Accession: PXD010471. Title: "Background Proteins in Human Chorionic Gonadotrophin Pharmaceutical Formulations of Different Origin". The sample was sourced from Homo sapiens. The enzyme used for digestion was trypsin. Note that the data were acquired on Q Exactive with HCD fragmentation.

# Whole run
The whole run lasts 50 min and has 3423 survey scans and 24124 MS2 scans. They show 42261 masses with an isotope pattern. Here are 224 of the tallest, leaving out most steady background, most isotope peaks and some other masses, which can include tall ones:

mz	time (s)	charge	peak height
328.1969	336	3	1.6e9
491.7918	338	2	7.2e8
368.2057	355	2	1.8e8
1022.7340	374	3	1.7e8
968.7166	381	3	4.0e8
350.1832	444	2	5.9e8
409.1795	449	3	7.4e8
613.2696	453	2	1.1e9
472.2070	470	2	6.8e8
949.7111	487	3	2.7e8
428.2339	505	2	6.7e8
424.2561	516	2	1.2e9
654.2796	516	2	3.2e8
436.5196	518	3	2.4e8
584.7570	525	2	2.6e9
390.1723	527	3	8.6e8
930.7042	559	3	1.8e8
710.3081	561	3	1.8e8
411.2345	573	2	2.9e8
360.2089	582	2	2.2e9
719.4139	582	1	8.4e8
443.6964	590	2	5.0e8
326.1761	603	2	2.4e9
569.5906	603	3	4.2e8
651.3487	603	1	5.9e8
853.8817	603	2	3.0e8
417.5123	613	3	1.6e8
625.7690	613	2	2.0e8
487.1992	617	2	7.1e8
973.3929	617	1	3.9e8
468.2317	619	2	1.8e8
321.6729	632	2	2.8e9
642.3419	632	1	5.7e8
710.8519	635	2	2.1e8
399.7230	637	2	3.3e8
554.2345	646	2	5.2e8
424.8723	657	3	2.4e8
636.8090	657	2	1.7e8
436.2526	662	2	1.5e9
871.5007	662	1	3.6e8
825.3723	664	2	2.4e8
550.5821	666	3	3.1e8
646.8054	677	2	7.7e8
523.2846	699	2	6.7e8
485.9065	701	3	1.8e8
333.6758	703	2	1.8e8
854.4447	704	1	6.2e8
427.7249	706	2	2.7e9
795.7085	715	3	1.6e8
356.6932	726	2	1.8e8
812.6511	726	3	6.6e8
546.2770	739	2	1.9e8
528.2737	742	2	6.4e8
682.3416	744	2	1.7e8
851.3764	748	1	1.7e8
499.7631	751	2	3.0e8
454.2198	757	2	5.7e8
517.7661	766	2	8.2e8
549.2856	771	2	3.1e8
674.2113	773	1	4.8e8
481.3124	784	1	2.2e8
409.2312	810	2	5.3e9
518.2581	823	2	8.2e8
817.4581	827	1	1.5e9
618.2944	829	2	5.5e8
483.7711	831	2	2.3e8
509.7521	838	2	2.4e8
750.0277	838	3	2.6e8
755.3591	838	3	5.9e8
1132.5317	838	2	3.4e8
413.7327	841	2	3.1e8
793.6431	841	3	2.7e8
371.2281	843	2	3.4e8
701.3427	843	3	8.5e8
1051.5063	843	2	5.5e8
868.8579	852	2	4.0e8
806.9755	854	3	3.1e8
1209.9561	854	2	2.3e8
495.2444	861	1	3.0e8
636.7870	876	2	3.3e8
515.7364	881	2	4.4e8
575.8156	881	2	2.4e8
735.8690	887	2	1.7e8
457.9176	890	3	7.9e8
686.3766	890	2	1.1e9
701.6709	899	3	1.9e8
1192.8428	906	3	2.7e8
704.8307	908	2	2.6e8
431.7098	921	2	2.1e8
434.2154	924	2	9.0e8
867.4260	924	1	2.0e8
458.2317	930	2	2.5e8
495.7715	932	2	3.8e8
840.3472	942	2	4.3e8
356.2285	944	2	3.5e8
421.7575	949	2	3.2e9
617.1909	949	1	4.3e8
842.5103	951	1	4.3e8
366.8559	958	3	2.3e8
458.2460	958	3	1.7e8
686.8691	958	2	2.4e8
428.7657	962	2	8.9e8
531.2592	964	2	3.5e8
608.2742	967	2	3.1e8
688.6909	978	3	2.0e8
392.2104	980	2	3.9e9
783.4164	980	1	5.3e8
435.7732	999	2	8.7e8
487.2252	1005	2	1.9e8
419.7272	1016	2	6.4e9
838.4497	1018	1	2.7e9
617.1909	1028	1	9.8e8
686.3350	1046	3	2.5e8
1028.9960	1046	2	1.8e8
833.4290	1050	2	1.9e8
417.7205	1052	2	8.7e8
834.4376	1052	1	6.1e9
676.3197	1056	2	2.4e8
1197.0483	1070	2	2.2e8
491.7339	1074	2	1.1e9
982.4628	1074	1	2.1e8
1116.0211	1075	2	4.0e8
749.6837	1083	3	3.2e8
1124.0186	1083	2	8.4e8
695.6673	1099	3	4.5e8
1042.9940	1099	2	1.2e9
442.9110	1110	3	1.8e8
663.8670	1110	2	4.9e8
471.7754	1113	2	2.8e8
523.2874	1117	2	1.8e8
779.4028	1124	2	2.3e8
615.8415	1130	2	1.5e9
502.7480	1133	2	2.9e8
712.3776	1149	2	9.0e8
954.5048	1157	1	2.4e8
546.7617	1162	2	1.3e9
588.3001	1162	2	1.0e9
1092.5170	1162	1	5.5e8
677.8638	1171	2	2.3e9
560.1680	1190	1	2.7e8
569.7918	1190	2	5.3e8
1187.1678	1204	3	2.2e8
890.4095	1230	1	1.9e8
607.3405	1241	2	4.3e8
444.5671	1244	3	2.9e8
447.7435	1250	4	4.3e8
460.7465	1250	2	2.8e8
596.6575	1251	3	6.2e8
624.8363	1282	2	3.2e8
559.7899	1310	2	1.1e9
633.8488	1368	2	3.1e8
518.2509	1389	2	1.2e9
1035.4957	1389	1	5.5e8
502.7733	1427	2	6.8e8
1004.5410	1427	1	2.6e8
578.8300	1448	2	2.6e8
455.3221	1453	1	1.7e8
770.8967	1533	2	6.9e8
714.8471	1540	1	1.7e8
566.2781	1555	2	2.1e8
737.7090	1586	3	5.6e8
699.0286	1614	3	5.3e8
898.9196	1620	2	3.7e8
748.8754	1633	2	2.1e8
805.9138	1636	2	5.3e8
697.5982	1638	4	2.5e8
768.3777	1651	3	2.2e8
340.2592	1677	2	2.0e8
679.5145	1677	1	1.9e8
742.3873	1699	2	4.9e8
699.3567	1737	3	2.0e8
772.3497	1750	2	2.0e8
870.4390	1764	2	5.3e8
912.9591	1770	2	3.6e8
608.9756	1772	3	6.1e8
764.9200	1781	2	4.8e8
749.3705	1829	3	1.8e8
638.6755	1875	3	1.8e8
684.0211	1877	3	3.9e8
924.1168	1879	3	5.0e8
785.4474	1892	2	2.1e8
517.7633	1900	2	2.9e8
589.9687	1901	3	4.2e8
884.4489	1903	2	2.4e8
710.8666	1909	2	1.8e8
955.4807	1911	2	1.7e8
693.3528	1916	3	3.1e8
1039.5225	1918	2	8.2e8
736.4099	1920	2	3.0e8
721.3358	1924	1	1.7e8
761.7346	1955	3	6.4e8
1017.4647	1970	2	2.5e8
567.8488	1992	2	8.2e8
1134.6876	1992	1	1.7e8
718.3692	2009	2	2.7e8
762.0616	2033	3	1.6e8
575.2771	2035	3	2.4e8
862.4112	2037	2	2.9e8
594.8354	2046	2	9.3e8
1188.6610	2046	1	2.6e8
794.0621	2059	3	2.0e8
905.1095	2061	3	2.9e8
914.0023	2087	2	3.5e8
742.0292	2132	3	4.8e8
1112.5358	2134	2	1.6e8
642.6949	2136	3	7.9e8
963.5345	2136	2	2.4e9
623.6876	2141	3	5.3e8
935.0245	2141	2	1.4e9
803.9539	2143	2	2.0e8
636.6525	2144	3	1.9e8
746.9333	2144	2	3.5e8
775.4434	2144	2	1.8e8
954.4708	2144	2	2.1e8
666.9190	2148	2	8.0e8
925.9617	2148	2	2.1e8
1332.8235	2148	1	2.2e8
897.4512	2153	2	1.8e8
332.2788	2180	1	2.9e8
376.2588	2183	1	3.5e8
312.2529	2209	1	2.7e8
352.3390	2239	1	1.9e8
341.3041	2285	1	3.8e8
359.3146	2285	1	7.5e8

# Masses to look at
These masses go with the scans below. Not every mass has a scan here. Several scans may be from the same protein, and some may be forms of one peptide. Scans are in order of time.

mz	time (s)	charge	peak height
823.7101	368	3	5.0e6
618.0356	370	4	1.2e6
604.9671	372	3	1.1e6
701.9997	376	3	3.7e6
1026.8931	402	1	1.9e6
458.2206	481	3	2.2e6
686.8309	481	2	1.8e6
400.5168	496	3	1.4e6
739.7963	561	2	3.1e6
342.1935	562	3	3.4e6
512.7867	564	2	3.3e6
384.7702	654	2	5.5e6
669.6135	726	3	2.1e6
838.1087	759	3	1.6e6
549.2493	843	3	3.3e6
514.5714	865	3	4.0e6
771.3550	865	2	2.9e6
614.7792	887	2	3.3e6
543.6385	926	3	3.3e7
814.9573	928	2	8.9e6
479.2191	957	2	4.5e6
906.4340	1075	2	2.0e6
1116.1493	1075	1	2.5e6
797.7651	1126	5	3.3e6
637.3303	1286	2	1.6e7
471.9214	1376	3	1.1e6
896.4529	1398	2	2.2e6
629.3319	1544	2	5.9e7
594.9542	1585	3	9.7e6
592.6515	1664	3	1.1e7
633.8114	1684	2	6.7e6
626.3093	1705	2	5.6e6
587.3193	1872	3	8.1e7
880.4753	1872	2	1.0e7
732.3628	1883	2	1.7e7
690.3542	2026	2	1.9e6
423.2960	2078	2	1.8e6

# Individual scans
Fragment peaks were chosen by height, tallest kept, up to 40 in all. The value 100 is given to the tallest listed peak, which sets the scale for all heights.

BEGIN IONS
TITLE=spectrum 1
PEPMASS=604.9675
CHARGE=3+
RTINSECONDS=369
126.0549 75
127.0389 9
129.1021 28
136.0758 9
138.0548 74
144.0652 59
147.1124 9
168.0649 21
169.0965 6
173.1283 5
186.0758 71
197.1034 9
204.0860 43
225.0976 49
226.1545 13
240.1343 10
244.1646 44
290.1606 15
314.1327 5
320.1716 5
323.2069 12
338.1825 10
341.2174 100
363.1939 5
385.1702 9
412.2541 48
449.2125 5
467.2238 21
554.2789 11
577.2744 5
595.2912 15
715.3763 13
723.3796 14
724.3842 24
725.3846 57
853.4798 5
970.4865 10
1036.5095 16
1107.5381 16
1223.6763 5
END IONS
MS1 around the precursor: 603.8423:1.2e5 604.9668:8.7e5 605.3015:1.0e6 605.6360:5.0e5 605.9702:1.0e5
Annotation: 147.11: y1+, 244.16: y2+, 341.22: y3+, 412.25: y4+, 725.38: y7+, 363.19: y7++, 853.48: y8+, 1223.68: y11+, 225.10: b2+, 338.18: b3+, 467.22: b4+, 595.29: b5+, 723.38: b6+, 1036.51: b9+, 1107.54: b10+, 554.28: b10++, 129.10: y1-H2O+, 226.15: y2-H2O+, 323.21: y3-H2O+, 320.17: b3-H2O+, 449.21: b4-H2O+, 577.27: b5-H2O+, 197.10: a2+, 138.05: HexNAc fragment oxonium, 144.07: HexNAc fragment oxonium, 168.06: HexNAc-2H2O oxonium, 186.08: HexNAc-H2O oxonium, 204.09: HexNAc oxonium, 724.38: Y0++, 169.10: int(AP), 314.13: int(PTD), 385.17: int(PTDA)
Call: HSLEQKPTDAPPK with O-linked sugar of composition HexNAc1Hex1 (+365.132 Da) (unlocalised)
Match confidence: good, 90%
Protein: HLA class II histocompatibility antigen gamma chain (CD74, P04233)

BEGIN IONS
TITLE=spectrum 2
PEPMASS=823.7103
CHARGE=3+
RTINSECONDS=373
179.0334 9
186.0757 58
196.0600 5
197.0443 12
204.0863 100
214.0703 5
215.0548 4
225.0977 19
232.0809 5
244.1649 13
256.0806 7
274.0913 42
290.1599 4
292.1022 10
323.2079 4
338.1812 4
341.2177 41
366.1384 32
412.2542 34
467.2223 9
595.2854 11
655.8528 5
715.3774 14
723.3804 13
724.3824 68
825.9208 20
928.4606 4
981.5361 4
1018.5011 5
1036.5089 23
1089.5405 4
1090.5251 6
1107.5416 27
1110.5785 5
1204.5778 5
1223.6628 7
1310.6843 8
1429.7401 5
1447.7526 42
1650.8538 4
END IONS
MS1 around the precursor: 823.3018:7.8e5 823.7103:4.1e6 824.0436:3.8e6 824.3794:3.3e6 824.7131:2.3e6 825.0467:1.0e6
Annotation: 244.16: y2+, 341.22: y3+, 412.25: y4+, 981.54: y9+, 1110.58: y10+, 1223.66: y11+, 1310.68: y12+, 655.85: y12++, 225.10: b2+, 338.18: b3+, 467.22: b4+, 595.29: b5+, 723.38: b6+, 1036.51: b9+, 1107.54: b10+, 323.21: y3-H2O+, 1018.50: b9-H2O+, 1089.54: b10-H2O+, 1090.53: b10-NH3+, 186.08: HexNAc-H2O oxonium, 204.09: HexNAc oxonium, 274.09: NeuAc-H2O oxonium, 292.10: NeuAc oxonium, 366.14: HexHexNAc oxonium, 724.38: Y0++, 825.92: Y1++, 1447.75: Y0+
Call: HSLEQKPTDAPPK, carrying O-linked sugar of composition HexNAc2Hex2NeuAc1 (+1021.360 Da) at an undetermined site
Match confidence: good, 90%
Protein: HLA class II histocompatibility antigen gamma chain (CD74, P04233)

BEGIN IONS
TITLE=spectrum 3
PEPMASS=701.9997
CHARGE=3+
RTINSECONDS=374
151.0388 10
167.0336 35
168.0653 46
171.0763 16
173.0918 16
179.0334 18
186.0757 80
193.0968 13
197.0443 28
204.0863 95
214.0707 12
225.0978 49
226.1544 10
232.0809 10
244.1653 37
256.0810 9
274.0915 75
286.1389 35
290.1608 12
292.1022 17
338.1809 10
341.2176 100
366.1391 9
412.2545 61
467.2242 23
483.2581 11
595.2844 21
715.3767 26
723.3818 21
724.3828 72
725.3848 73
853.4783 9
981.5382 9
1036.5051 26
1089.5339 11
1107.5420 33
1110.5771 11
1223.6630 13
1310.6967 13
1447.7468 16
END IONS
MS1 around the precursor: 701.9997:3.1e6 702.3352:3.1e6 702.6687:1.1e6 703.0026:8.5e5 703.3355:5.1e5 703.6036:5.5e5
Annotation: 244.17: y2+, 341.22: y3+, 412.25: y4+, 725.38: y7+, 853.48: y8+, 981.54: y9+, 1110.58: y10+, 1223.66: y11+, 1310.70: y12+, 225.10: b2+, 338.18: b3+, 467.22: b4+, 595.28: b5+, 723.38: b6+, 1036.51: b9+, 1107.54: b10+, 226.15: y2-H2O+, 1089.53: b10-H2O+, 168.07: HexNAc-2H2O oxonium, 186.08: HexNAc-H2O oxonium, 204.09: HexNAc oxonium, 274.09: NeuAc-H2O oxonium, 292.10: NeuAc oxonium, 366.14: HexHexNAc oxonium, 483.26: Y0+++, 724.38: Y0++, 1447.75: Y0+
Call: HSLEQKPTDAPPK, carrying O-linked sugar of composition HexNAc1Hex1NeuAc1 (+656.228 Da) at an undetermined site
Match confidence: good, 90%
Protein: HLA class II histocompatibility antigen gamma chain (CD74, P04233)

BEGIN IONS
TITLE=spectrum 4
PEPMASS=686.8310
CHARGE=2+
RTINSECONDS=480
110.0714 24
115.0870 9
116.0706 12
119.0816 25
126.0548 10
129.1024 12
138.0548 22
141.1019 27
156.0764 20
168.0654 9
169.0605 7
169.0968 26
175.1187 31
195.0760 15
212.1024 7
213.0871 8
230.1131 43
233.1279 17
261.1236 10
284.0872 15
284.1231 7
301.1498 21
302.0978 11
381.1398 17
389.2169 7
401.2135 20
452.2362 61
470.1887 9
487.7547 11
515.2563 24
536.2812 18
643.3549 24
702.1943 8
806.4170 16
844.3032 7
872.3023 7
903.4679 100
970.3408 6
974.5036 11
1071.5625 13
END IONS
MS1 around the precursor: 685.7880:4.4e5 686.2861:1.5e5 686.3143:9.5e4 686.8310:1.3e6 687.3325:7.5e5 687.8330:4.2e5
Annotation: 175.12: y1+, 401.21: y3+, 515.26: y4+, 643.35: y5+, 806.42: y6+, 903.47: y7+, 452.24: y7++, 974.50: y8+, 487.75: y8++, 1071.56: y9+, 536.28: y9++, 302.10: b3+, 470.19: b5+, 169.06: b2-H2O+, 284.09: b3-H2O+, 381.14: b4-H2O+, 141.10: int(PA-CO), 169.10: int(PA), 212.10: int(NP), 213.09: int(DP), 233.13: int(PY-CO), 261.12: int(PY), 284.12: int(DPA), 389.22: int(PYK)
Call: EGDPAPYKNPER
Match confidence: firm, 99%
Protein: Platelet glycoprotein VI (GP6, Q9HCN6)

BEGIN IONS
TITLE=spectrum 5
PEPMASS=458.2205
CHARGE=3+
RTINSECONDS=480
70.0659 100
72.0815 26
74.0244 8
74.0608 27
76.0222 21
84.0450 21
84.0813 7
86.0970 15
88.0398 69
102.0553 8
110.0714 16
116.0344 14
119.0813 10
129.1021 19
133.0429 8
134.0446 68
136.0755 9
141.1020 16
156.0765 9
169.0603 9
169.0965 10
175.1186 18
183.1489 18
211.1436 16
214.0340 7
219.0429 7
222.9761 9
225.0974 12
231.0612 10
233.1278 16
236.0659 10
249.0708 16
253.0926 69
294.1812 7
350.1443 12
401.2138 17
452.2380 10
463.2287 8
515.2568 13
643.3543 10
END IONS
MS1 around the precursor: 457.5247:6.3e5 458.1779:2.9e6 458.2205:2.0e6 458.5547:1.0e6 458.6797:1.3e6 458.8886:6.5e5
The same neutral mass as scan 4, at another charge and at about the same time. Recurring here: that scan's y1+, y3+, y4+, y5+ and y7++.
Annotation: 175.12: y1+, 401.21: y3+, 515.26: y4+, 643.35: y5+, 452.24: y7++, 169.06: b2-H2O+, 102.06: a1+, 70.07: P immonium, 84.05: E-H2O immonium, 84.08: K-NH3 immonium, 88.04: D immonium, 136.08: Y immonium
Call: EGDPAPYKNPER
Match confidence: good, 90%
Protein: Platelet glycoprotein VI (GP6, Q9HCN6)

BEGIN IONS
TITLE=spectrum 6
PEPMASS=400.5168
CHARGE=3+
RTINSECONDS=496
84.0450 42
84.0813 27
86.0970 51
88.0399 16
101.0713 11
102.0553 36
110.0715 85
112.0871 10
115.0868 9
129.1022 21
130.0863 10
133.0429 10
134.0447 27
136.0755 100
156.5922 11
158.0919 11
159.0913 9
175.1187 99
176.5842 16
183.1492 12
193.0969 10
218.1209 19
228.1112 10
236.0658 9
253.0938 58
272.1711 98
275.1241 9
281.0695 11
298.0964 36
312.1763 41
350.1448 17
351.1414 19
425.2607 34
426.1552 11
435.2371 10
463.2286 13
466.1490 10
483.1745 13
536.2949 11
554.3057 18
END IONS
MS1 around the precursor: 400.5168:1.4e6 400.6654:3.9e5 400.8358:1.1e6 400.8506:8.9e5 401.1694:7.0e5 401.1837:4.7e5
Annotation: 175.12: y1+, 312.18: y2+, 156.59: y2++, 425.26: y3+, 554.31: y4+, 298.10: b2+, 426.16: b3+, 483.17: b4+, 158.09: y1-NH3+, 536.29: y4-H2O+, 466.15: b4-NH3+, 133.04: a1+, 84.05: E-H2O immonium, 86.10: L/I immonium, 101.07: Q immonium, 102.06: E immonium, 110.07: H immonium, 112.09: R-NH3 immonium, 136.08: Y immonium
Call: C[Carbamidomethyl]HQGYELHR
Match confidence: firm, 99%
Protein: EGF-containing fibulin-like extracellular matrix protein 2 (EFEMP2, O95967)

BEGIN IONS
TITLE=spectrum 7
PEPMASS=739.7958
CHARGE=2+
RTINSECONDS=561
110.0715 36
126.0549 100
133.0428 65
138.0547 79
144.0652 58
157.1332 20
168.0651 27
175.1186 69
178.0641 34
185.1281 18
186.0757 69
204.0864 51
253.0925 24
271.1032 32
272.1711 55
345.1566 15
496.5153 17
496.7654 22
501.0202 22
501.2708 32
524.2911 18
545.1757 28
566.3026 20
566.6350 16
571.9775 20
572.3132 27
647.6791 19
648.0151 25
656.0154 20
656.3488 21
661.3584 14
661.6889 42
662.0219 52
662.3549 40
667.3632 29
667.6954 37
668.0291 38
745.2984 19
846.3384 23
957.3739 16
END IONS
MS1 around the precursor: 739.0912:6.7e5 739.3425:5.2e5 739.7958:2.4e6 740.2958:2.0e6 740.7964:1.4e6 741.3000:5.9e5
Annotation: 271.10: y2+, 545.18: y4+, 745.30: y6+, 846.34: y7+, 185.13: b2+, 345.16: b3+, 253.09: y2-H2O+, 957.37: y8-NH3+, 157.13: a2+, 110.07: H immonium, 133.04: C(cam) immonium
Call: IAC[Carbamidomethyl]C[Carbamidomethyl]QTSLC[Carbamidomethyl]NHD
Match confidence: firm, 99%
Protein: Secreted Ly-6/uPAR domain-containing protein 2 (SLURP2, P0DP57) (or a close relative)

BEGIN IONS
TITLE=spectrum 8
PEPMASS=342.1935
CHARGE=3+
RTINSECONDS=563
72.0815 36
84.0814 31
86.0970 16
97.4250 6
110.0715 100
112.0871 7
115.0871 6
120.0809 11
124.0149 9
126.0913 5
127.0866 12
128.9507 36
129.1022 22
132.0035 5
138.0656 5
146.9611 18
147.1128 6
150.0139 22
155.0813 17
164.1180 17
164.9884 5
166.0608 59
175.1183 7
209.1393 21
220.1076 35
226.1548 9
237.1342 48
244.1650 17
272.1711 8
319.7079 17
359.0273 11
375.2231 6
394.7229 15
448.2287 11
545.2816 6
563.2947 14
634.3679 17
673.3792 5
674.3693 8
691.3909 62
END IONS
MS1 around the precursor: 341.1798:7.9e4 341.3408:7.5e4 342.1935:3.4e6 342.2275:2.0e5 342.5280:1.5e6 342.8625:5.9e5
Annotation: 147.11: y1+, 244.17: y2+, 634.37: y5+, 691.39: y6+, 394.72: y7++, 237.13: b2+, 129.10: y1-H2O+, 226.15: y2-H2O+, 673.38: y6-H2O+, 674.37: y6-NH3+, 209.14: a2+, 127.09: int(PG-CO), 155.08: int(PG), 448.23: int(GSFR), 545.28: int(PGSFR), 72.08: V immonium, 84.08: K-NH3 immonium, 110.07: H immonium, 112.09: R-NH3 immonium, 120.08: F immonium
Call: VHPGSFRPK
Match confidence: firm, 99%
Protein: HLA class II histocompatibility antigen gamma chain (CD74, P04233)

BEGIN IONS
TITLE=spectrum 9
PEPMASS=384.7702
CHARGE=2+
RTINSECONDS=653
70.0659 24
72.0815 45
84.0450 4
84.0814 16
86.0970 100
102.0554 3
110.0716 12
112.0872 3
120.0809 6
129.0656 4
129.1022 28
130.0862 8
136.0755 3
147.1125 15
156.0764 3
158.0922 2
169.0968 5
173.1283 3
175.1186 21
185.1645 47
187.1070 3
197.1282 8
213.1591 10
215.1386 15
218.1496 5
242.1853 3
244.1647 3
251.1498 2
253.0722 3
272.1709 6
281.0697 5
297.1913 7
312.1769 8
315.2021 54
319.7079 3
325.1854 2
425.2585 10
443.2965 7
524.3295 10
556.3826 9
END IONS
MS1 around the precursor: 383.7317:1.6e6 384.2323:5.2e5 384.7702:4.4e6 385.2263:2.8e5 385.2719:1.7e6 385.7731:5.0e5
Annotation: 147.11: y1+, 218.15: y2+, 315.20: y3+, 443.30: y4+, 556.38: y5+, 213.16: b2+, 129.10: y1-H2O+, 130.09: y1-NH3+, 297.19: y3-H2O+, 185.16: a2+, 169.10: int(PA), 242.19: int(IK), 70.07: P immonium, 72.08: V immonium, 84.08: K-NH3 immonium, 86.10: L/I immonium
Call: LVIKPAK
Match confidence: good, 95%
Protein: Hepatitis A virus cellular receptor 2 (HAVCR2, Q8TDQ0)

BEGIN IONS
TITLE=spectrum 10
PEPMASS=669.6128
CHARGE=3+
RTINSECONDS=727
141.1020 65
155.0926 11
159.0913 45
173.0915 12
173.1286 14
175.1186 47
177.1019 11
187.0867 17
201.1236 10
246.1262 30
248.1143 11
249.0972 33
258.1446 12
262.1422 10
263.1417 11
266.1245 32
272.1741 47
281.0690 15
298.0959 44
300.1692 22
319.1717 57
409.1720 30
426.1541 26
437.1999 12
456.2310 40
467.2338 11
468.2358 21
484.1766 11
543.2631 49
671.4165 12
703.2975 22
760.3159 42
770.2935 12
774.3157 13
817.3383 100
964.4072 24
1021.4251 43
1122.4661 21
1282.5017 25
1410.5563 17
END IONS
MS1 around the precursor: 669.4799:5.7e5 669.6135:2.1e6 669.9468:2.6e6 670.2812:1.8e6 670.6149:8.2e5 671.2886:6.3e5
Annotation: 175.12: y1+, 319.17: y3+, 456.23: y4+, 543.26: y5+, 703.30: y6+, 760.32: y7+, 817.34: y8+, 409.17: y8++, 964.41: y9+, 1021.43: y10+, 1122.47: y11+, 1282.50: y12+, 1410.56: y13+, 774.32: y14++, 300.17: b2+, 272.17: a2+, 266.12: int(HQ), 298.10: int(C[Carbamidomethyl]H), 426.15: int(C[Carbamidomethyl]HQ), 484.18: int(WC[Carbamidomethyl]H), 159.09: W immonium
Call: IWC[Carbamidomethyl]HQC[Carbamidomethyl]TGFGGC[Carbamidomethyl]SHGSR
Match confidence: firm, 99%
Protein: Secreted Ly-6/uPAR domain-containing protein 2 (SLURP2, P0DP57) (or a close relative)

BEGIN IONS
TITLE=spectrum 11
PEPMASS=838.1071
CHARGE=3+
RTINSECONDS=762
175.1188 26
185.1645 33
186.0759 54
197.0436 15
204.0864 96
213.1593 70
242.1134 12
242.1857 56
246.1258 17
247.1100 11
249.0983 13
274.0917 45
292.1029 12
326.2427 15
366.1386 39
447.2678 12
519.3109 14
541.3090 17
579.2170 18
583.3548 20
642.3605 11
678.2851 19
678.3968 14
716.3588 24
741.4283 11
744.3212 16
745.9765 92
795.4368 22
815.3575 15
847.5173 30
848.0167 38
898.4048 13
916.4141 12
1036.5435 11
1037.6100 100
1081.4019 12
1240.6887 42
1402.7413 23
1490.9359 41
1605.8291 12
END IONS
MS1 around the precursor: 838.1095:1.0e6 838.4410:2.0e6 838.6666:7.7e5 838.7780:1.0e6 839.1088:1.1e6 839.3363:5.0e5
Annotation: 175.12: y1+, 541.31: y5+, 642.36: y6+, 741.43: y7+, 1037.61: y10+, 519.31: y10++, 583.35: y11++, 213.16: b2+, 326.24: b3+, 185.16: a2+, 186.08: HexNAc-H2O oxonium, 204.09: HexNAc oxonium, 274.09: NeuAc-H2O oxonium, 292.10: NeuAc oxonium, 366.14: HexHexNAc oxonium, 745.98: Y0++, 847.52: Y1++, 1490.94: Y0+, 242.19: int(IK), 848.02: Y1++ isotope
Call: LVIKPAKVTPAPTR + O-linked sugar of composition HexNAc2Hex2NeuAc1 (+1021.360 Da) (site open)
Match confidence: good, 90%
Protein: Hepatitis A virus cellular receptor 2 (HAVCR2, Q8TDQ0)

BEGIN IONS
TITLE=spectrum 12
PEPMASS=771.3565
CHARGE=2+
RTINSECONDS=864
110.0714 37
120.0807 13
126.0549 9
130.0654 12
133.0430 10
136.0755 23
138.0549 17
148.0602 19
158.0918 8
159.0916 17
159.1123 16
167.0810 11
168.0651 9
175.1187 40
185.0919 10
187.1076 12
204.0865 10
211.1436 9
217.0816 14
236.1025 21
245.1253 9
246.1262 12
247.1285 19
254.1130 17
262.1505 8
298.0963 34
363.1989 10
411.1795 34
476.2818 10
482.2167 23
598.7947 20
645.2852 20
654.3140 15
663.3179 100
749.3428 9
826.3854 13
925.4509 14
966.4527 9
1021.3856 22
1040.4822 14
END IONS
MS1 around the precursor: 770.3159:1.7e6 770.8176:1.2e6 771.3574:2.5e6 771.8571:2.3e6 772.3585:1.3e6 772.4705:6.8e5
Annotation: 175.12: y1+, 262.15: y2+, 363.20: y3+, 826.39: y6+, 925.45: y7+, 1040.48: y8+, 598.79: y9++, 663.32: y10++, 217.08: b2+, 158.09: y1-NH3+, 245.13: y2-NH3+, 654.31: y10-H2O++, 136.08: Y immonium, 159.09: W immonium
Call: TDERDVNYWTSR
Match confidence: firm, 99%
Protein: Hepatitis A virus cellular receptor 2 (HAVCR2, Q8TDQ0)

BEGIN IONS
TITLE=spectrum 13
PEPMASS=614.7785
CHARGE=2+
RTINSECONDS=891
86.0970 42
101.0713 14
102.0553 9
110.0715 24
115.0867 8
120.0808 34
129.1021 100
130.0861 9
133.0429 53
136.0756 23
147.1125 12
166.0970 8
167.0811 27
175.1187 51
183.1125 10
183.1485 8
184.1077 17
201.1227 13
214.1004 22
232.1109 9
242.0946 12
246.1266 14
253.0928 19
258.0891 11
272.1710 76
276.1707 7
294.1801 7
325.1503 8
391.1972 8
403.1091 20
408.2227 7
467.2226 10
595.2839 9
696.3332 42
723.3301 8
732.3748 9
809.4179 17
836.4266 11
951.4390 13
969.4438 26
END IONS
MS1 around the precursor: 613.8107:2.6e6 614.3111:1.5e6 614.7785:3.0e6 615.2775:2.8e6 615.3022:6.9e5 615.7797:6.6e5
Annotation: 175.12: y1+, 467.22: y3+, 595.28: y4+, 696.33: y5+, 809.42: y6+, 969.44: y7+, 951.44: y7-H2O+, 242.09: b2-H2O+, 403.11: b3-NH3+, 101.07: a1+, 232.11: a2+, 86.10: L/I immonium, 102.06: E immonium, 133.04: C(cam) immonium, 136.08: Y immonium
Call: QMC[Carbamidomethyl]ITQYER
Match confidence: firm, 99%
Protein: Major prion protein (PRNP, P04156)

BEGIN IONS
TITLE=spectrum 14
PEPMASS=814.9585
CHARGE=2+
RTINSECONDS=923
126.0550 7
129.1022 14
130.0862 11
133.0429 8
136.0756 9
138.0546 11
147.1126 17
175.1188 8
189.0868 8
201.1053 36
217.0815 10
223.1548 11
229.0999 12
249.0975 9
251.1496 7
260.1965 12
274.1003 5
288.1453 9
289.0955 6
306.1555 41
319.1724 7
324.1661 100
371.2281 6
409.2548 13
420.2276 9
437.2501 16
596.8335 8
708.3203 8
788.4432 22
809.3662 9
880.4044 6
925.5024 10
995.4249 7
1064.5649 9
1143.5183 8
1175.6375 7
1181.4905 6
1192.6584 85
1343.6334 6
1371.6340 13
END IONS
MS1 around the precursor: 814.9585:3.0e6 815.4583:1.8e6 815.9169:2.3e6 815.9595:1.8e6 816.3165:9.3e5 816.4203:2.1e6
Annotation: 147.11: y1+, 788.44: y7+, 925.50: y8+, 1192.66: y11+, 596.83: y11++, 324.17: b3+, 437.25: b4+, 129.10: y1-H2O+, 130.09: y1-NH3+, 1175.64: y11-NH3+, 306.16: b3-H2O+, 1064.56: b11-H2O+, 409.25: a4+, 223.15: int(HI-CO), 251.15: int(HI)
Call: VSHIPAVHPGSFRPK
Match confidence: good, 90%
Protein: HLA class II histocompatibility antigen gamma chain (CD74, P04233)

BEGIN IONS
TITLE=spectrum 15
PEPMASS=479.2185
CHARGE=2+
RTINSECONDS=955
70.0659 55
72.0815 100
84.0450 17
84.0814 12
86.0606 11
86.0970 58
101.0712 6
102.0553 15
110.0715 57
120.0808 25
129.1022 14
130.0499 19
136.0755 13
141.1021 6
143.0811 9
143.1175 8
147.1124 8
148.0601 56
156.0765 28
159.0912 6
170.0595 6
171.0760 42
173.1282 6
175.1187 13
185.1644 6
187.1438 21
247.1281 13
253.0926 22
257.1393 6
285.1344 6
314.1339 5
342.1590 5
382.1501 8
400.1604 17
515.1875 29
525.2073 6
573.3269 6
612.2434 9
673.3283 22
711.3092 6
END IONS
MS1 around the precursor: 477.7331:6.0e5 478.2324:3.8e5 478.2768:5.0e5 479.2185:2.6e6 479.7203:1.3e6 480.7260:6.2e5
Annotation: 148.06: y1+, 247.13: y2+, 400.16: b3+, 515.19: b4+, 612.24: b5+, 711.31: b6+, 130.05: y1-H2O+, 382.15: b3-H2O+, 253.09: int(HD), 257.14: int(FH-CO), 285.13: int(FH), 70.07: P immonium, 72.08: V immonium, 84.05: E-H2O immonium, 102.06: E immonium, 110.07: H immonium, 120.08: F immonium
Call: DFHDPVVE
Match confidence: firm, 98%
Protein: CMRF35-like molecule 8 (CD300A, Q9UGN4)

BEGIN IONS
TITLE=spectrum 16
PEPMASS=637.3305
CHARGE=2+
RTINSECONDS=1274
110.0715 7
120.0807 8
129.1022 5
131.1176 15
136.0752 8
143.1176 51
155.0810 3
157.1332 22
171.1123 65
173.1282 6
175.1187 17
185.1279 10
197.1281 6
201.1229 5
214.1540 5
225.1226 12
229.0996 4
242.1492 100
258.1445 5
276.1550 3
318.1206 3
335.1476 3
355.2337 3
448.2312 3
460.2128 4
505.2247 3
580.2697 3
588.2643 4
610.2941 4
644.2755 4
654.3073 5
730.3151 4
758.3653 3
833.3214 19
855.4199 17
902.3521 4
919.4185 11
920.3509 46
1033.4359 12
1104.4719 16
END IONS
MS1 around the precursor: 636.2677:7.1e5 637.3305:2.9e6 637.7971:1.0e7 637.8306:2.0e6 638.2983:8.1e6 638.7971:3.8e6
Annotation: 276.16: y2+, 505.22: y4+, 919.42: y8+, 460.21: y8++, 242.15: b2+, 355.23: b3+, 129.10: y1-H2O+, 258.14: y2-H2O+, 588.26: y5-CH4SO+, 318.12: y5-NH3++, 758.37: y7-CH4SO+, 855.42: y8-CH4SO+, 225.12: b2-NH3+, 214.15: a2+
Call: IQIPGIM[Oxidation]NDEK
Match confidence: good, 85%
Protein: Hepatitis A virus cellular receptor 2 (HAVCR2, Q8TDQ0)

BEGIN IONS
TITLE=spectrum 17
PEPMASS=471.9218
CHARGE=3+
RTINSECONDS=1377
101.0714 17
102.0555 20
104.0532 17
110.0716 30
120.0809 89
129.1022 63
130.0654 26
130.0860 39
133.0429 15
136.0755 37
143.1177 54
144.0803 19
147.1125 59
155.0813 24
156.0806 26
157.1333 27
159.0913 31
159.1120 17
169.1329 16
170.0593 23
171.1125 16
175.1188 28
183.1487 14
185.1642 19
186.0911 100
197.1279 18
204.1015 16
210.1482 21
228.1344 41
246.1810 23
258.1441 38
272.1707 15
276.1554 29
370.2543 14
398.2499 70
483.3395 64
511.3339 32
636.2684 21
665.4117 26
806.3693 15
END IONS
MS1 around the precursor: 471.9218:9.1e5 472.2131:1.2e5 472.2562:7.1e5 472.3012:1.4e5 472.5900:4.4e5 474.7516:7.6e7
Annotation: 147.11: y1+, 276.16: y2+, 636.27: y5+, 806.37: y7+, 398.25: b3+, 511.33: b4+, 665.41: b6+, 129.10: y1-H2O+, 130.09: y1-NH3+, 258.14: y2-H2O+, 370.25: a3+, 483.34: a4+, 101.07: Q immonium, 102.06: E immonium, 104.05: M immonium
Call: RIQIPGIMNDEK
Match confidence: firm, 99%
Protein: Hepatitis A virus cellular receptor 2 (HAVCR2, Q8TDQ0)

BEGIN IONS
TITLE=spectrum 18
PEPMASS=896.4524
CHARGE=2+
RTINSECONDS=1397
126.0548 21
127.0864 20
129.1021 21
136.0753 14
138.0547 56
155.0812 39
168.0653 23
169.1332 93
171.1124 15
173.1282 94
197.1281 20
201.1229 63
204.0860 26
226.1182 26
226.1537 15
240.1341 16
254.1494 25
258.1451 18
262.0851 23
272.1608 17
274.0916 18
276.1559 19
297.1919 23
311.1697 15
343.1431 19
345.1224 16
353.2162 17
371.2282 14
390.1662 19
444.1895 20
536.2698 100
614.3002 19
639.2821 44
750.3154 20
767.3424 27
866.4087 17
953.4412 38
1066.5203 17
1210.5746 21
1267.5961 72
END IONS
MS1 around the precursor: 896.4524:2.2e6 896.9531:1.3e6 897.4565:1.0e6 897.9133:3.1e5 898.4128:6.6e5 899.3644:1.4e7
Annotation: 276.16: y2+, 536.27: y4+, 639.28: y5+, 767.34: y6+, 866.41: y7+, 953.44: y8+, 1066.52: y9+, 1210.57: y11+, 1267.60: y12+, 201.12: b2+, 272.16: b3+, 129.10: y1-H2O+, 258.15: y2-H2O+, 750.32: y6-NH3+, 254.15: b3-H2O+, 311.17: b4-H2O+, 173.13: a2+, 127.09: int(GP-CO), 155.08: int(GP), 169.13: int(PV-CO), 171.11: int(VA), 197.13: int(PV), 226.12: int(AGP), 390.17: int(PYE), 136.08: Y immonium
Call: TVAGPVGGSLSVQCPYEK
Match confidence: firm, 99%
Protein: CMRF35-like molecule 8 (CD300A, Q9UGN4)

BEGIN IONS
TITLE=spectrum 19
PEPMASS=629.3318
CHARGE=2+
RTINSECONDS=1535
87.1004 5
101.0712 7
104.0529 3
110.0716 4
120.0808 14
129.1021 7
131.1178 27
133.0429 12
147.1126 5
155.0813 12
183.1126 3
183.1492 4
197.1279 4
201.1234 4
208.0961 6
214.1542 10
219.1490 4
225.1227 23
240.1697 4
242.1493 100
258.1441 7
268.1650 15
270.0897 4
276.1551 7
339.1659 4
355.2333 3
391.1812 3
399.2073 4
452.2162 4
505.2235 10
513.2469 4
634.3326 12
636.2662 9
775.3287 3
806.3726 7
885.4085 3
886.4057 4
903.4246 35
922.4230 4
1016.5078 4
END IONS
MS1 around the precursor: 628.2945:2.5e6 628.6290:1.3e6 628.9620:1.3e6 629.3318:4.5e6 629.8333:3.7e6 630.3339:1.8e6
Against scan 16, this peptide measures about 16.00 Da lighter. Recurring here: that scan's b2+, b3+, y2+ and y4+. Shifted by that mass, divided by the ion's charge: that scan's y8+ to 903.42, y8++ to 452.22.
Annotation: 147.11: y1+, 276.16: y2+, 391.18: y3+, 505.22: y4+, 636.27: y5+, 806.37: y7+, 903.42: y8+, 452.22: y8++, 1016.51: y9+, 242.15: b2+, 355.23: b3+, 129.10: y1-H2O+, 258.14: y2-H2O+, 885.41: y8-H2O+, 886.41: y8-NH3+, 225.12: b2-NH3+, 214.15: a2+, 155.08: int(PG), 268.17: int(IPG), 399.21: int(PGIM), 513.25: int(PGIMN), 101.07: Q immonium, 104.05: M immonium
Call: IQIPGIMNDEK
Match confidence: firm, 99%
Protein: Hepatitis A virus cellular receptor 2 (HAVCR2, Q8TDQ0)

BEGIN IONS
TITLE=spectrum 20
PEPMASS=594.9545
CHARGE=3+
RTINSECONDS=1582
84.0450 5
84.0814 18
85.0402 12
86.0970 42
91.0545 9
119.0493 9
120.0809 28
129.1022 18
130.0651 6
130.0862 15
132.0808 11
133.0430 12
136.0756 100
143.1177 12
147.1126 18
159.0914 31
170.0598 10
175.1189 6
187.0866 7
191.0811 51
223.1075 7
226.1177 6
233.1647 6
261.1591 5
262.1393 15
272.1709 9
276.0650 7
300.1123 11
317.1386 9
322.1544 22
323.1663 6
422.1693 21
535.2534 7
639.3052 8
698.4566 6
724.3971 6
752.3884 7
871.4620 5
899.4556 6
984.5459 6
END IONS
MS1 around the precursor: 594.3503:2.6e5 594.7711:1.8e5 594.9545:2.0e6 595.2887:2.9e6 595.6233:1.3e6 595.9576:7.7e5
Annotation: 147.11: y1+, 262.14: y2+, 422.17: y3+, 535.25: y4+, 129.10: y1-H2O+, 130.09: y1-NH3+, 322.15: a2+, 226.12: int(PQ), 233.16: int(IF-CO), 261.16: int(IF), 276.07: int(C[Carbamidomethyl]D), 317.14: int(C[Carbamidomethyl]R), 84.05: Q-NH3 immonium, 84.08: K-NH3 immonium, 86.10: L/I immonium, 120.08: F immonium, 133.04: C(cam) immonium, 136.08: Y immonium, 159.09: W immonium
Call: YWC[Carbamidomethyl]RPPQIFLC[Carbamidomethyl]DK
Match confidence: good, 90%
Protein: CMRF35-like molecule 8 (CD300A, Q9UGN4)

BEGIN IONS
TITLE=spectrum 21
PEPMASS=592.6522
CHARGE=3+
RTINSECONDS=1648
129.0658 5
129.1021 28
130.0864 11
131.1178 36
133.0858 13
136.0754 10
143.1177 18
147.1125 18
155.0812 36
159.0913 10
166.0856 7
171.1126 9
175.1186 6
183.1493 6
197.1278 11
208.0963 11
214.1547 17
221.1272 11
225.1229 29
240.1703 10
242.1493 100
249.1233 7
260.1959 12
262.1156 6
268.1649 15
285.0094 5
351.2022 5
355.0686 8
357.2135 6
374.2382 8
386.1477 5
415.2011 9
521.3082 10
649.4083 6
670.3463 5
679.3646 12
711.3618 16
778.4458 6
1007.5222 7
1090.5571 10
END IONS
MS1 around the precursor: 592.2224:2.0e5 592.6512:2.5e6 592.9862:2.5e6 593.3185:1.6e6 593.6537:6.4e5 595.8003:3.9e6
Relative to scan 16, this peptide measures about 502.29 Da heavier. Shared peaks include that scan's b2+. Moved by the same mass, divided by the ion's charge: scan 16's y2+ to 778.45 (y6+ here), y4+ to 1007.52 (y8+ here), y8++ to 711.36 (y12++ here).
Annotation: 147.11: y1+, 260.20: y2+, 374.24: y3+, 521.31: y4+, 649.41: y5+, 778.45: y6+, 1007.52: y8+, 711.36: y12++, 242.15: b2+, 129.10: y1-H2O+, 130.09: y1-NH3+, 357.21: y3-NH3+, 1090.56: y9-CH4SO+, 225.12: b2-NH3+, 214.15: a2+, 143.12: int(GI-CO), 155.08: int(PG), 171.11: int(GI), 268.16: int(IPG), 415.20: int(PGIM[Oxidation])
Call: IQIPGIM[Oxidation]NDEKFNLK
Match confidence: good, 95%
Protein: Hepatitis A virus cellular receptor 2 (HAVCR2, Q8TDQ0)

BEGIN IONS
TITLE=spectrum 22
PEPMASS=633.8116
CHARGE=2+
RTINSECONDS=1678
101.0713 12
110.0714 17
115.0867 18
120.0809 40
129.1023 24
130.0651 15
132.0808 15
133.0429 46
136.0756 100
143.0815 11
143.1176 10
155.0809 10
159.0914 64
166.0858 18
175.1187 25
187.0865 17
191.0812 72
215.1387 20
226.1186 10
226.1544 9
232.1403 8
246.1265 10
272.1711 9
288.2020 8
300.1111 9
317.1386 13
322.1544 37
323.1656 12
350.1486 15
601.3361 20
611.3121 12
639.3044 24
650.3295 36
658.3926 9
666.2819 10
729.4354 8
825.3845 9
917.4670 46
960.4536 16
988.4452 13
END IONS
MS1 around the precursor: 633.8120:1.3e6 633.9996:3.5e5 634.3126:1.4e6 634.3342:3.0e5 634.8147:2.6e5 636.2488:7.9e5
Annotation: 166.09: y1+, 601.34: y5+, 917.47: y7+, 350.15: b2+, 666.28: b4+, 988.45: b7+, 322.15: a2+, 960.45: a7+, 226.12: int(PQ), 317.14: int(C[Carbamidomethyl]R), 101.07: Q immonium, 120.08: F immonium, 133.04: C(cam) immonium, 136.08: Y immonium, 159.09: W immonium
Call: YWC[Carbamidomethyl]RPPQIF
Match confidence: good, 95%
Protein: CMRF35-like molecule 8 (CD300A, Q9UGN4)

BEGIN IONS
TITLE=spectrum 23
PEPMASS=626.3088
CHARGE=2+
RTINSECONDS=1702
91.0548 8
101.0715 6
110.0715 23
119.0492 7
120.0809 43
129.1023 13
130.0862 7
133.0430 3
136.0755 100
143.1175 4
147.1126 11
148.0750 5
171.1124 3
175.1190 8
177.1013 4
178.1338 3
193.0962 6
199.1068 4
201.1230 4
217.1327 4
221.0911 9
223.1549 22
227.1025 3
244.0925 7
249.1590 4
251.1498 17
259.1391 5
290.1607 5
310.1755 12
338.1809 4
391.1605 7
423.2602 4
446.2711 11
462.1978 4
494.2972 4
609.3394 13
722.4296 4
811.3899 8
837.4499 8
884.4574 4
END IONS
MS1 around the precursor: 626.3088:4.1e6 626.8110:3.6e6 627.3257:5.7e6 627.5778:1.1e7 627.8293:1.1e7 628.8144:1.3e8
Annotation: 147.11: y1+, 310.18: y2+, 423.26: y3+, 494.30: y4+, 884.46: y7+, 221.09: b2+, 129.10: y1-H2O+, 130.09: y1-NH3+, 193.10: a2+, 244.09: int(DQ), 391.16: int(FDQ), 462.20: int(DQFA), 101.07: Q immonium, 120.08: F immonium, 136.08: Y immonium
Call: YGFDQFALYK
Match confidence: firm, 99%
Protein: Platelet glycoprotein VI (GP6, Q9HCN6)

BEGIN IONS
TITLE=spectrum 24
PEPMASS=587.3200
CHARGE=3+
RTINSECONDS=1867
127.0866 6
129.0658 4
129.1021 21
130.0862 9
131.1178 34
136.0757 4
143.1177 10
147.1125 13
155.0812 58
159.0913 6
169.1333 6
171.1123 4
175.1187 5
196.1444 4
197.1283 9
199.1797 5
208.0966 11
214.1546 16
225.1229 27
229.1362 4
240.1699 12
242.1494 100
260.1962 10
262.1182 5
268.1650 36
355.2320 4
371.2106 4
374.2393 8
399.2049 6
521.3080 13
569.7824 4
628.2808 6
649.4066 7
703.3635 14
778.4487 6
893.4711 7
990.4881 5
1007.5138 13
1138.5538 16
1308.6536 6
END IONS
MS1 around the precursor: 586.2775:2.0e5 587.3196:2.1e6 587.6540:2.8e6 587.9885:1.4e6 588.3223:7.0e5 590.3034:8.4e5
Compared with scan 21, the neutral mass is about 16.00 Da lighter. Shared peaks include scan 21's b2+, y1+, y2+, y3+, y4+, y5+, y6+ and y8+. Shifted by that mass, divided by the ion's charge: scan 21's y12++ to 703.36.
Annotation: 147.11: y1+, 260.20: y2+, 374.24: y3+, 521.31: y4+, 649.41: y5+, 778.45: y6+, 893.47: y7+, 1007.51: y8+, 1138.55: y9+, 569.78: y9++, 1308.65: y11+, 703.36: y12++, 242.15: b2+, 355.23: b3+, 129.10: y1-H2O+, 130.09: y1-NH3+, 990.49: y8-NH3+, 225.12: b2-NH3+, 214.15: a2+, 127.09: int(PG-CO), 143.12: int(GI-CO), 155.08: int(PG), 171.11: int(GI), 262.12: int(FN), 268.17: int(IPG), 399.20: int(PGIM)
Call: IQIPGIMNDEKFNLK
Match confidence: firm, 99%
Protein: Hepatitis A virus cellular receptor 2 (HAVCR2, Q8TDQ0)

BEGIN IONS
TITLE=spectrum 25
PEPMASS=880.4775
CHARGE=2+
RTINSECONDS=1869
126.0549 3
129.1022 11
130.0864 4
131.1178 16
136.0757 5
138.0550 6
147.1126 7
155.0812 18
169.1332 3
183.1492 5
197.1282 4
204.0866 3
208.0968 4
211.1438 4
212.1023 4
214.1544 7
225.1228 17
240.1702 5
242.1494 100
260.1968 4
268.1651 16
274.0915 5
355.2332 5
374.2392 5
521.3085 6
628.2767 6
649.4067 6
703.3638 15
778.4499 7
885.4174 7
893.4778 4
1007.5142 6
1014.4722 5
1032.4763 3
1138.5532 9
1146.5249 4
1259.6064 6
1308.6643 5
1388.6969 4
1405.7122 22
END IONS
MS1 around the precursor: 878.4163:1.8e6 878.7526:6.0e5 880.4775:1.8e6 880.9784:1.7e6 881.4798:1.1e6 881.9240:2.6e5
The same neutral mass as scan 24, in a different charge state and at about the same time. Shared peaks include scan 24's y4+, y5+, y6+, y7+, y8+, y9+, y11+ and y12++.
Annotation: 147.11: y1+, 260.20: y2+, 374.24: y3+, 521.31: y4+, 649.41: y5+, 778.45: y6+, 893.48: y7+, 1007.51: y8+, 1138.55: y9+, 1308.66: y11+, 1405.71: y12+, 703.36: y12++, 242.15: b2+, 355.23: b3+, 129.10: y1-H2O+, 130.09: y1-NH3+, 1388.70: y12-NH3+, 225.12: b2-NH3+, 214.15: a2+, 155.08: int(PG), 183.15: int(IP-CO), 211.14: int(IP), 268.17: int(IPG), 628.28: int(PGIMND)
Call: IQIPGIMNDEKFNLK
Match confidence: firm, 99%
Protein: Hepatitis A virus cellular receptor 2 (HAVCR2, Q8TDQ0)

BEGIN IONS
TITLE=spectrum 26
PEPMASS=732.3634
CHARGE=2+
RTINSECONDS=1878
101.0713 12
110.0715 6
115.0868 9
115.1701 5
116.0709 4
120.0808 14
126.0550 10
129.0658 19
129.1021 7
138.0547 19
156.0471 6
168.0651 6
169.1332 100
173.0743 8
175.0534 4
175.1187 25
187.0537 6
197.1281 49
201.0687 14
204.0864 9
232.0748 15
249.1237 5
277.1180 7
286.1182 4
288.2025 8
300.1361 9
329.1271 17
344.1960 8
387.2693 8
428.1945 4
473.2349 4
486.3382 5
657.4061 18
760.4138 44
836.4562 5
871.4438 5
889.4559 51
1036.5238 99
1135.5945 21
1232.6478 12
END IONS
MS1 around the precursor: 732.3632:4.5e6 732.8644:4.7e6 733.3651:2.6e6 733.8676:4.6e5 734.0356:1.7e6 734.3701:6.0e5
Annotation: 175.12: y1+, 288.20: y2+, 387.27: y3+, 486.34: y4+, 657.41: y6+, 760.41: y7+, 889.46: y8+, 1036.52: y9+, 1135.59: y10+, 1232.65: y11+, 129.07: b2+, 232.07: b3+, 329.13: b4+, 428.19: b5+, 871.44: y8-H2O+, 101.07: a2+, 169.13: int(PV-CO), 173.07: int(CP-CO), 175.05: int(AC), 197.13: int(PV), 201.07: int(CP), 249.12: int(FE-CO), 277.12: int(FE), 300.14: int(CPV), 344.20: int(PVF), 120.08: F immonium
Call: GACPVFECGNVVLR
Match confidence: firm, 99%
Protein: Hepatitis A virus cellular receptor 2 (HAVCR2, Q8TDQ0)

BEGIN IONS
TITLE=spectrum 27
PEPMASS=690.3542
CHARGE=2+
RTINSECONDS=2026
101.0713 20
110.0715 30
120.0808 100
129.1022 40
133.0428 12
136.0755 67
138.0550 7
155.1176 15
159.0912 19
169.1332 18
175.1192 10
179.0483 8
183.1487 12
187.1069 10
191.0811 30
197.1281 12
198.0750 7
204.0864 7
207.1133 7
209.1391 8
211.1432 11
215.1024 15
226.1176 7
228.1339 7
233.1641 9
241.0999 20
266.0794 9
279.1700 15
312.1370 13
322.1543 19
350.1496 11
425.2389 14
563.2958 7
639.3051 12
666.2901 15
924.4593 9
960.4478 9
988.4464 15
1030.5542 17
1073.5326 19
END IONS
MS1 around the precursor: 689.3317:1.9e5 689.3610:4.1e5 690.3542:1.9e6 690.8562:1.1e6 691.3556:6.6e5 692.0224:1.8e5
Relative to scan 22, this peptide measures about 113.09 Da heavier. The peaks in common include scan 22's b2+, b4+ and b7+. Shifted by that mass: that scan's y1+ to 279.17 (y2+ here), y7+ to 1030.55 (y8+ here).
Annotation: 279.17: y2+, 1030.55: y8+, 350.15: b2+, 666.29: b4+, 988.45: b7+, 322.15: a2+, 960.45: a7+, 226.12: int(PQ), 101.07: Q immonium, 120.08: F immonium, 133.04: C(cam) immonium, 136.08: Y immonium, 159.09: W immonium
Call: YWC[Carbamidomethyl]RPPQIFL
Match confidence: tentative, 55%
Protein: CMRF35-like molecule 8 (CD300A, Q9UGN4), if the peptide is right

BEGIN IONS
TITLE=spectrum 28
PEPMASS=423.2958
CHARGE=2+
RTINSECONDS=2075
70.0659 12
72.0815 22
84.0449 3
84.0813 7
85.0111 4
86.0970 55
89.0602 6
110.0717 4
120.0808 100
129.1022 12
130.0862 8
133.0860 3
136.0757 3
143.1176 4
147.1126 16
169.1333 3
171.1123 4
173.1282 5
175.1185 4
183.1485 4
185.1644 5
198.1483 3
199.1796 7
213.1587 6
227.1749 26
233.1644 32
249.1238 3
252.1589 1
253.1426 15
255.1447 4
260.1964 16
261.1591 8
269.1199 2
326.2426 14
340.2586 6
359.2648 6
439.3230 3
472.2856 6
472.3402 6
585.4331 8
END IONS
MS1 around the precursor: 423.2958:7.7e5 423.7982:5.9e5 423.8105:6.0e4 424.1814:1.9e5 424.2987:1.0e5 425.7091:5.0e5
Annotation: 147.11: y1+, 260.20: y2+, 359.26: y3+, 585.43: y5+, 261.16: b2+, 129.10: y1-H2O+, 130.09: y1-NH3+, 233.16: a2+, 185.16: int(LV-CO), 199.18: int(LI-CO), 213.16: int(LV), 227.17: int(LI), 326.24: int(ILV), 340.26: int(LIL), 72.08: V immonium, 84.08: K-NH3 immonium, 86.10: L/I immonium, 120.08: F immonium
Call: FLILVIK
Match confidence: speculative, 30%
Competing matches: FLLLVIK (speculative, 30%); FLLLVLK (speculative, 30%)
Protein: Protein S100-A8 (S100A8, P05109) (or a close relative)

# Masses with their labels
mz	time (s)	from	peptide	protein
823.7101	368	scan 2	HSLEQKPTDAPPK with O-linked sugar of composition HexNAc2Hex2NeuAc1 (+1021.360 Da) (unlocalised)	CD74
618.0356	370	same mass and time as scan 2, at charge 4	HSLEQKPTDAPPK plus O-linked sugar of composition HexNAc2Hex2NeuAc1 (+1021.360 Da), site not determined	CD74
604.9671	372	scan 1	HSLEQKPTDAPPK with O-linked sugar of composition HexNAc1Hex1 (+365.132 Da) (unlocalised)	CD74
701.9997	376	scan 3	HSLEQKPTDAPPK + O-linked sugar of composition HexNAc1Hex1NeuAc1 (+656.228 Da) (site open)	CD74
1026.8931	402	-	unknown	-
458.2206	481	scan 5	EGDPAPYKNPER	GP6
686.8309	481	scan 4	EGDPAPYKNPER	GP6
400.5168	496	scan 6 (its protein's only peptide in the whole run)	C[Carbamidomethyl]HQGYELHR	EFEMP2 (rests on one peptide)
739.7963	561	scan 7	IAC[Carbamidomethyl]C[Carbamidomethyl]QTSLC[Carbamidomethyl]NHD	SLURP2 (or a close relative)
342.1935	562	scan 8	VHPGSFRPK	CD74
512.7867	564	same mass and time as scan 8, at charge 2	VHPGSFRPK	CD74
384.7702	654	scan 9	LVIKPAK	HAVCR2
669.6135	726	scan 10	IWC[Carbamidomethyl]HQC[Carbamidomethyl]TGFGGC[Carbamidomethyl]SHGSR	SLURP2 (or a close relative)
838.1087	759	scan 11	LVIKPAKVTPAPTR + O-linked sugar of composition HexNAc2Hex2NeuAc1 (+1021.360 Da) (site open)	HAVCR2
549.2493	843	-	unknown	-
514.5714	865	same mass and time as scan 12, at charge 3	TDERDVNYWTSR	HAVCR2
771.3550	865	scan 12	TDERDVNYWTSR	HAVCR2
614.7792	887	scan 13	QMC[Carbamidomethyl]ITQYER	PRNP
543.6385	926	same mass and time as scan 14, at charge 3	VSHIPAVHPGSFRPK	CD74
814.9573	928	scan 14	VSHIPAVHPGSFRPK	CD74
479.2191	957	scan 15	DFHDPVVE	CD300A
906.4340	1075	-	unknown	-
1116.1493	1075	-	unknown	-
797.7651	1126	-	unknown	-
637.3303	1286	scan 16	IQIPGIM[Oxidation]NDEK	HAVCR2
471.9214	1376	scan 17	RIQIPGIMNDEK	HAVCR2
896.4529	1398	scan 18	TVAGPVGGSLSVQCPYEK	CD300A
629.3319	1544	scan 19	IQIPGIMNDEK	HAVCR2
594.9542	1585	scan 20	YWC[Carbamidomethyl]RPPQIFLC[Carbamidomethyl]DK	CD300A
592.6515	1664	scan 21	IQIPGIM[Oxidation]NDEKFNLK	HAVCR2
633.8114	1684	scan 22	YWC[Carbamidomethyl]RPPQIF	CD300A
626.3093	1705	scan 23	YGFDQFALYK	GP6
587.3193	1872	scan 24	IQIPGIMNDEKFNLK	HAVCR2
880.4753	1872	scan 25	IQIPGIMNDEKFNLK	HAVCR2
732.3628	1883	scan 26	GACPVFECGNVVLR	HAVCR2
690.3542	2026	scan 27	YWC[Carbamidomethyl]RPPQIFL (uncertain)	CD300A, if the peptide is right
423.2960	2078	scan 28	FLILVIK (I or L uncertain)	S100A8 (or a close relative)

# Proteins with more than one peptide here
- Scans 1, 2, 3, 8 and 14: 3 peptides of HLA class II histocompatibility antigen gamma chain (CD74, P04233). These scans cover residues 196-208 and 217-231 of its 296 residues.
- Scans 4, 5 and 23: 2 peptides of Platelet glycoprotein VI (GP6, Q9HCN6). These scans cover residues 138-159 of its 339 residues.
- Scans 7 and 10: 2 peptides of Secreted Ly-6/uPAR domain-containing protein 2 (SLURP2, P0DP57). These scans cover residues 23-39 and 86-97 of its 97 residues. Each could also come from a close relative.
- Scans 9, 11, 12, 16, 17, 19, 21, 24, 25 and 26: 7 peptides of Hepatitis A virus cellular receptor 2 (HAVCR2, Q8TDQ0). These scans cover residues 56-81 and 111-140 of its 301 residues.
- Scans 15, 18, 20 and 22: 4 peptides of CMRF35-like molecule 8 (CD300A, Q9UGN4). These scans cover residues 23-40, 48-60 and 112-119 of its 299 residues. Scan 27 may belong here too.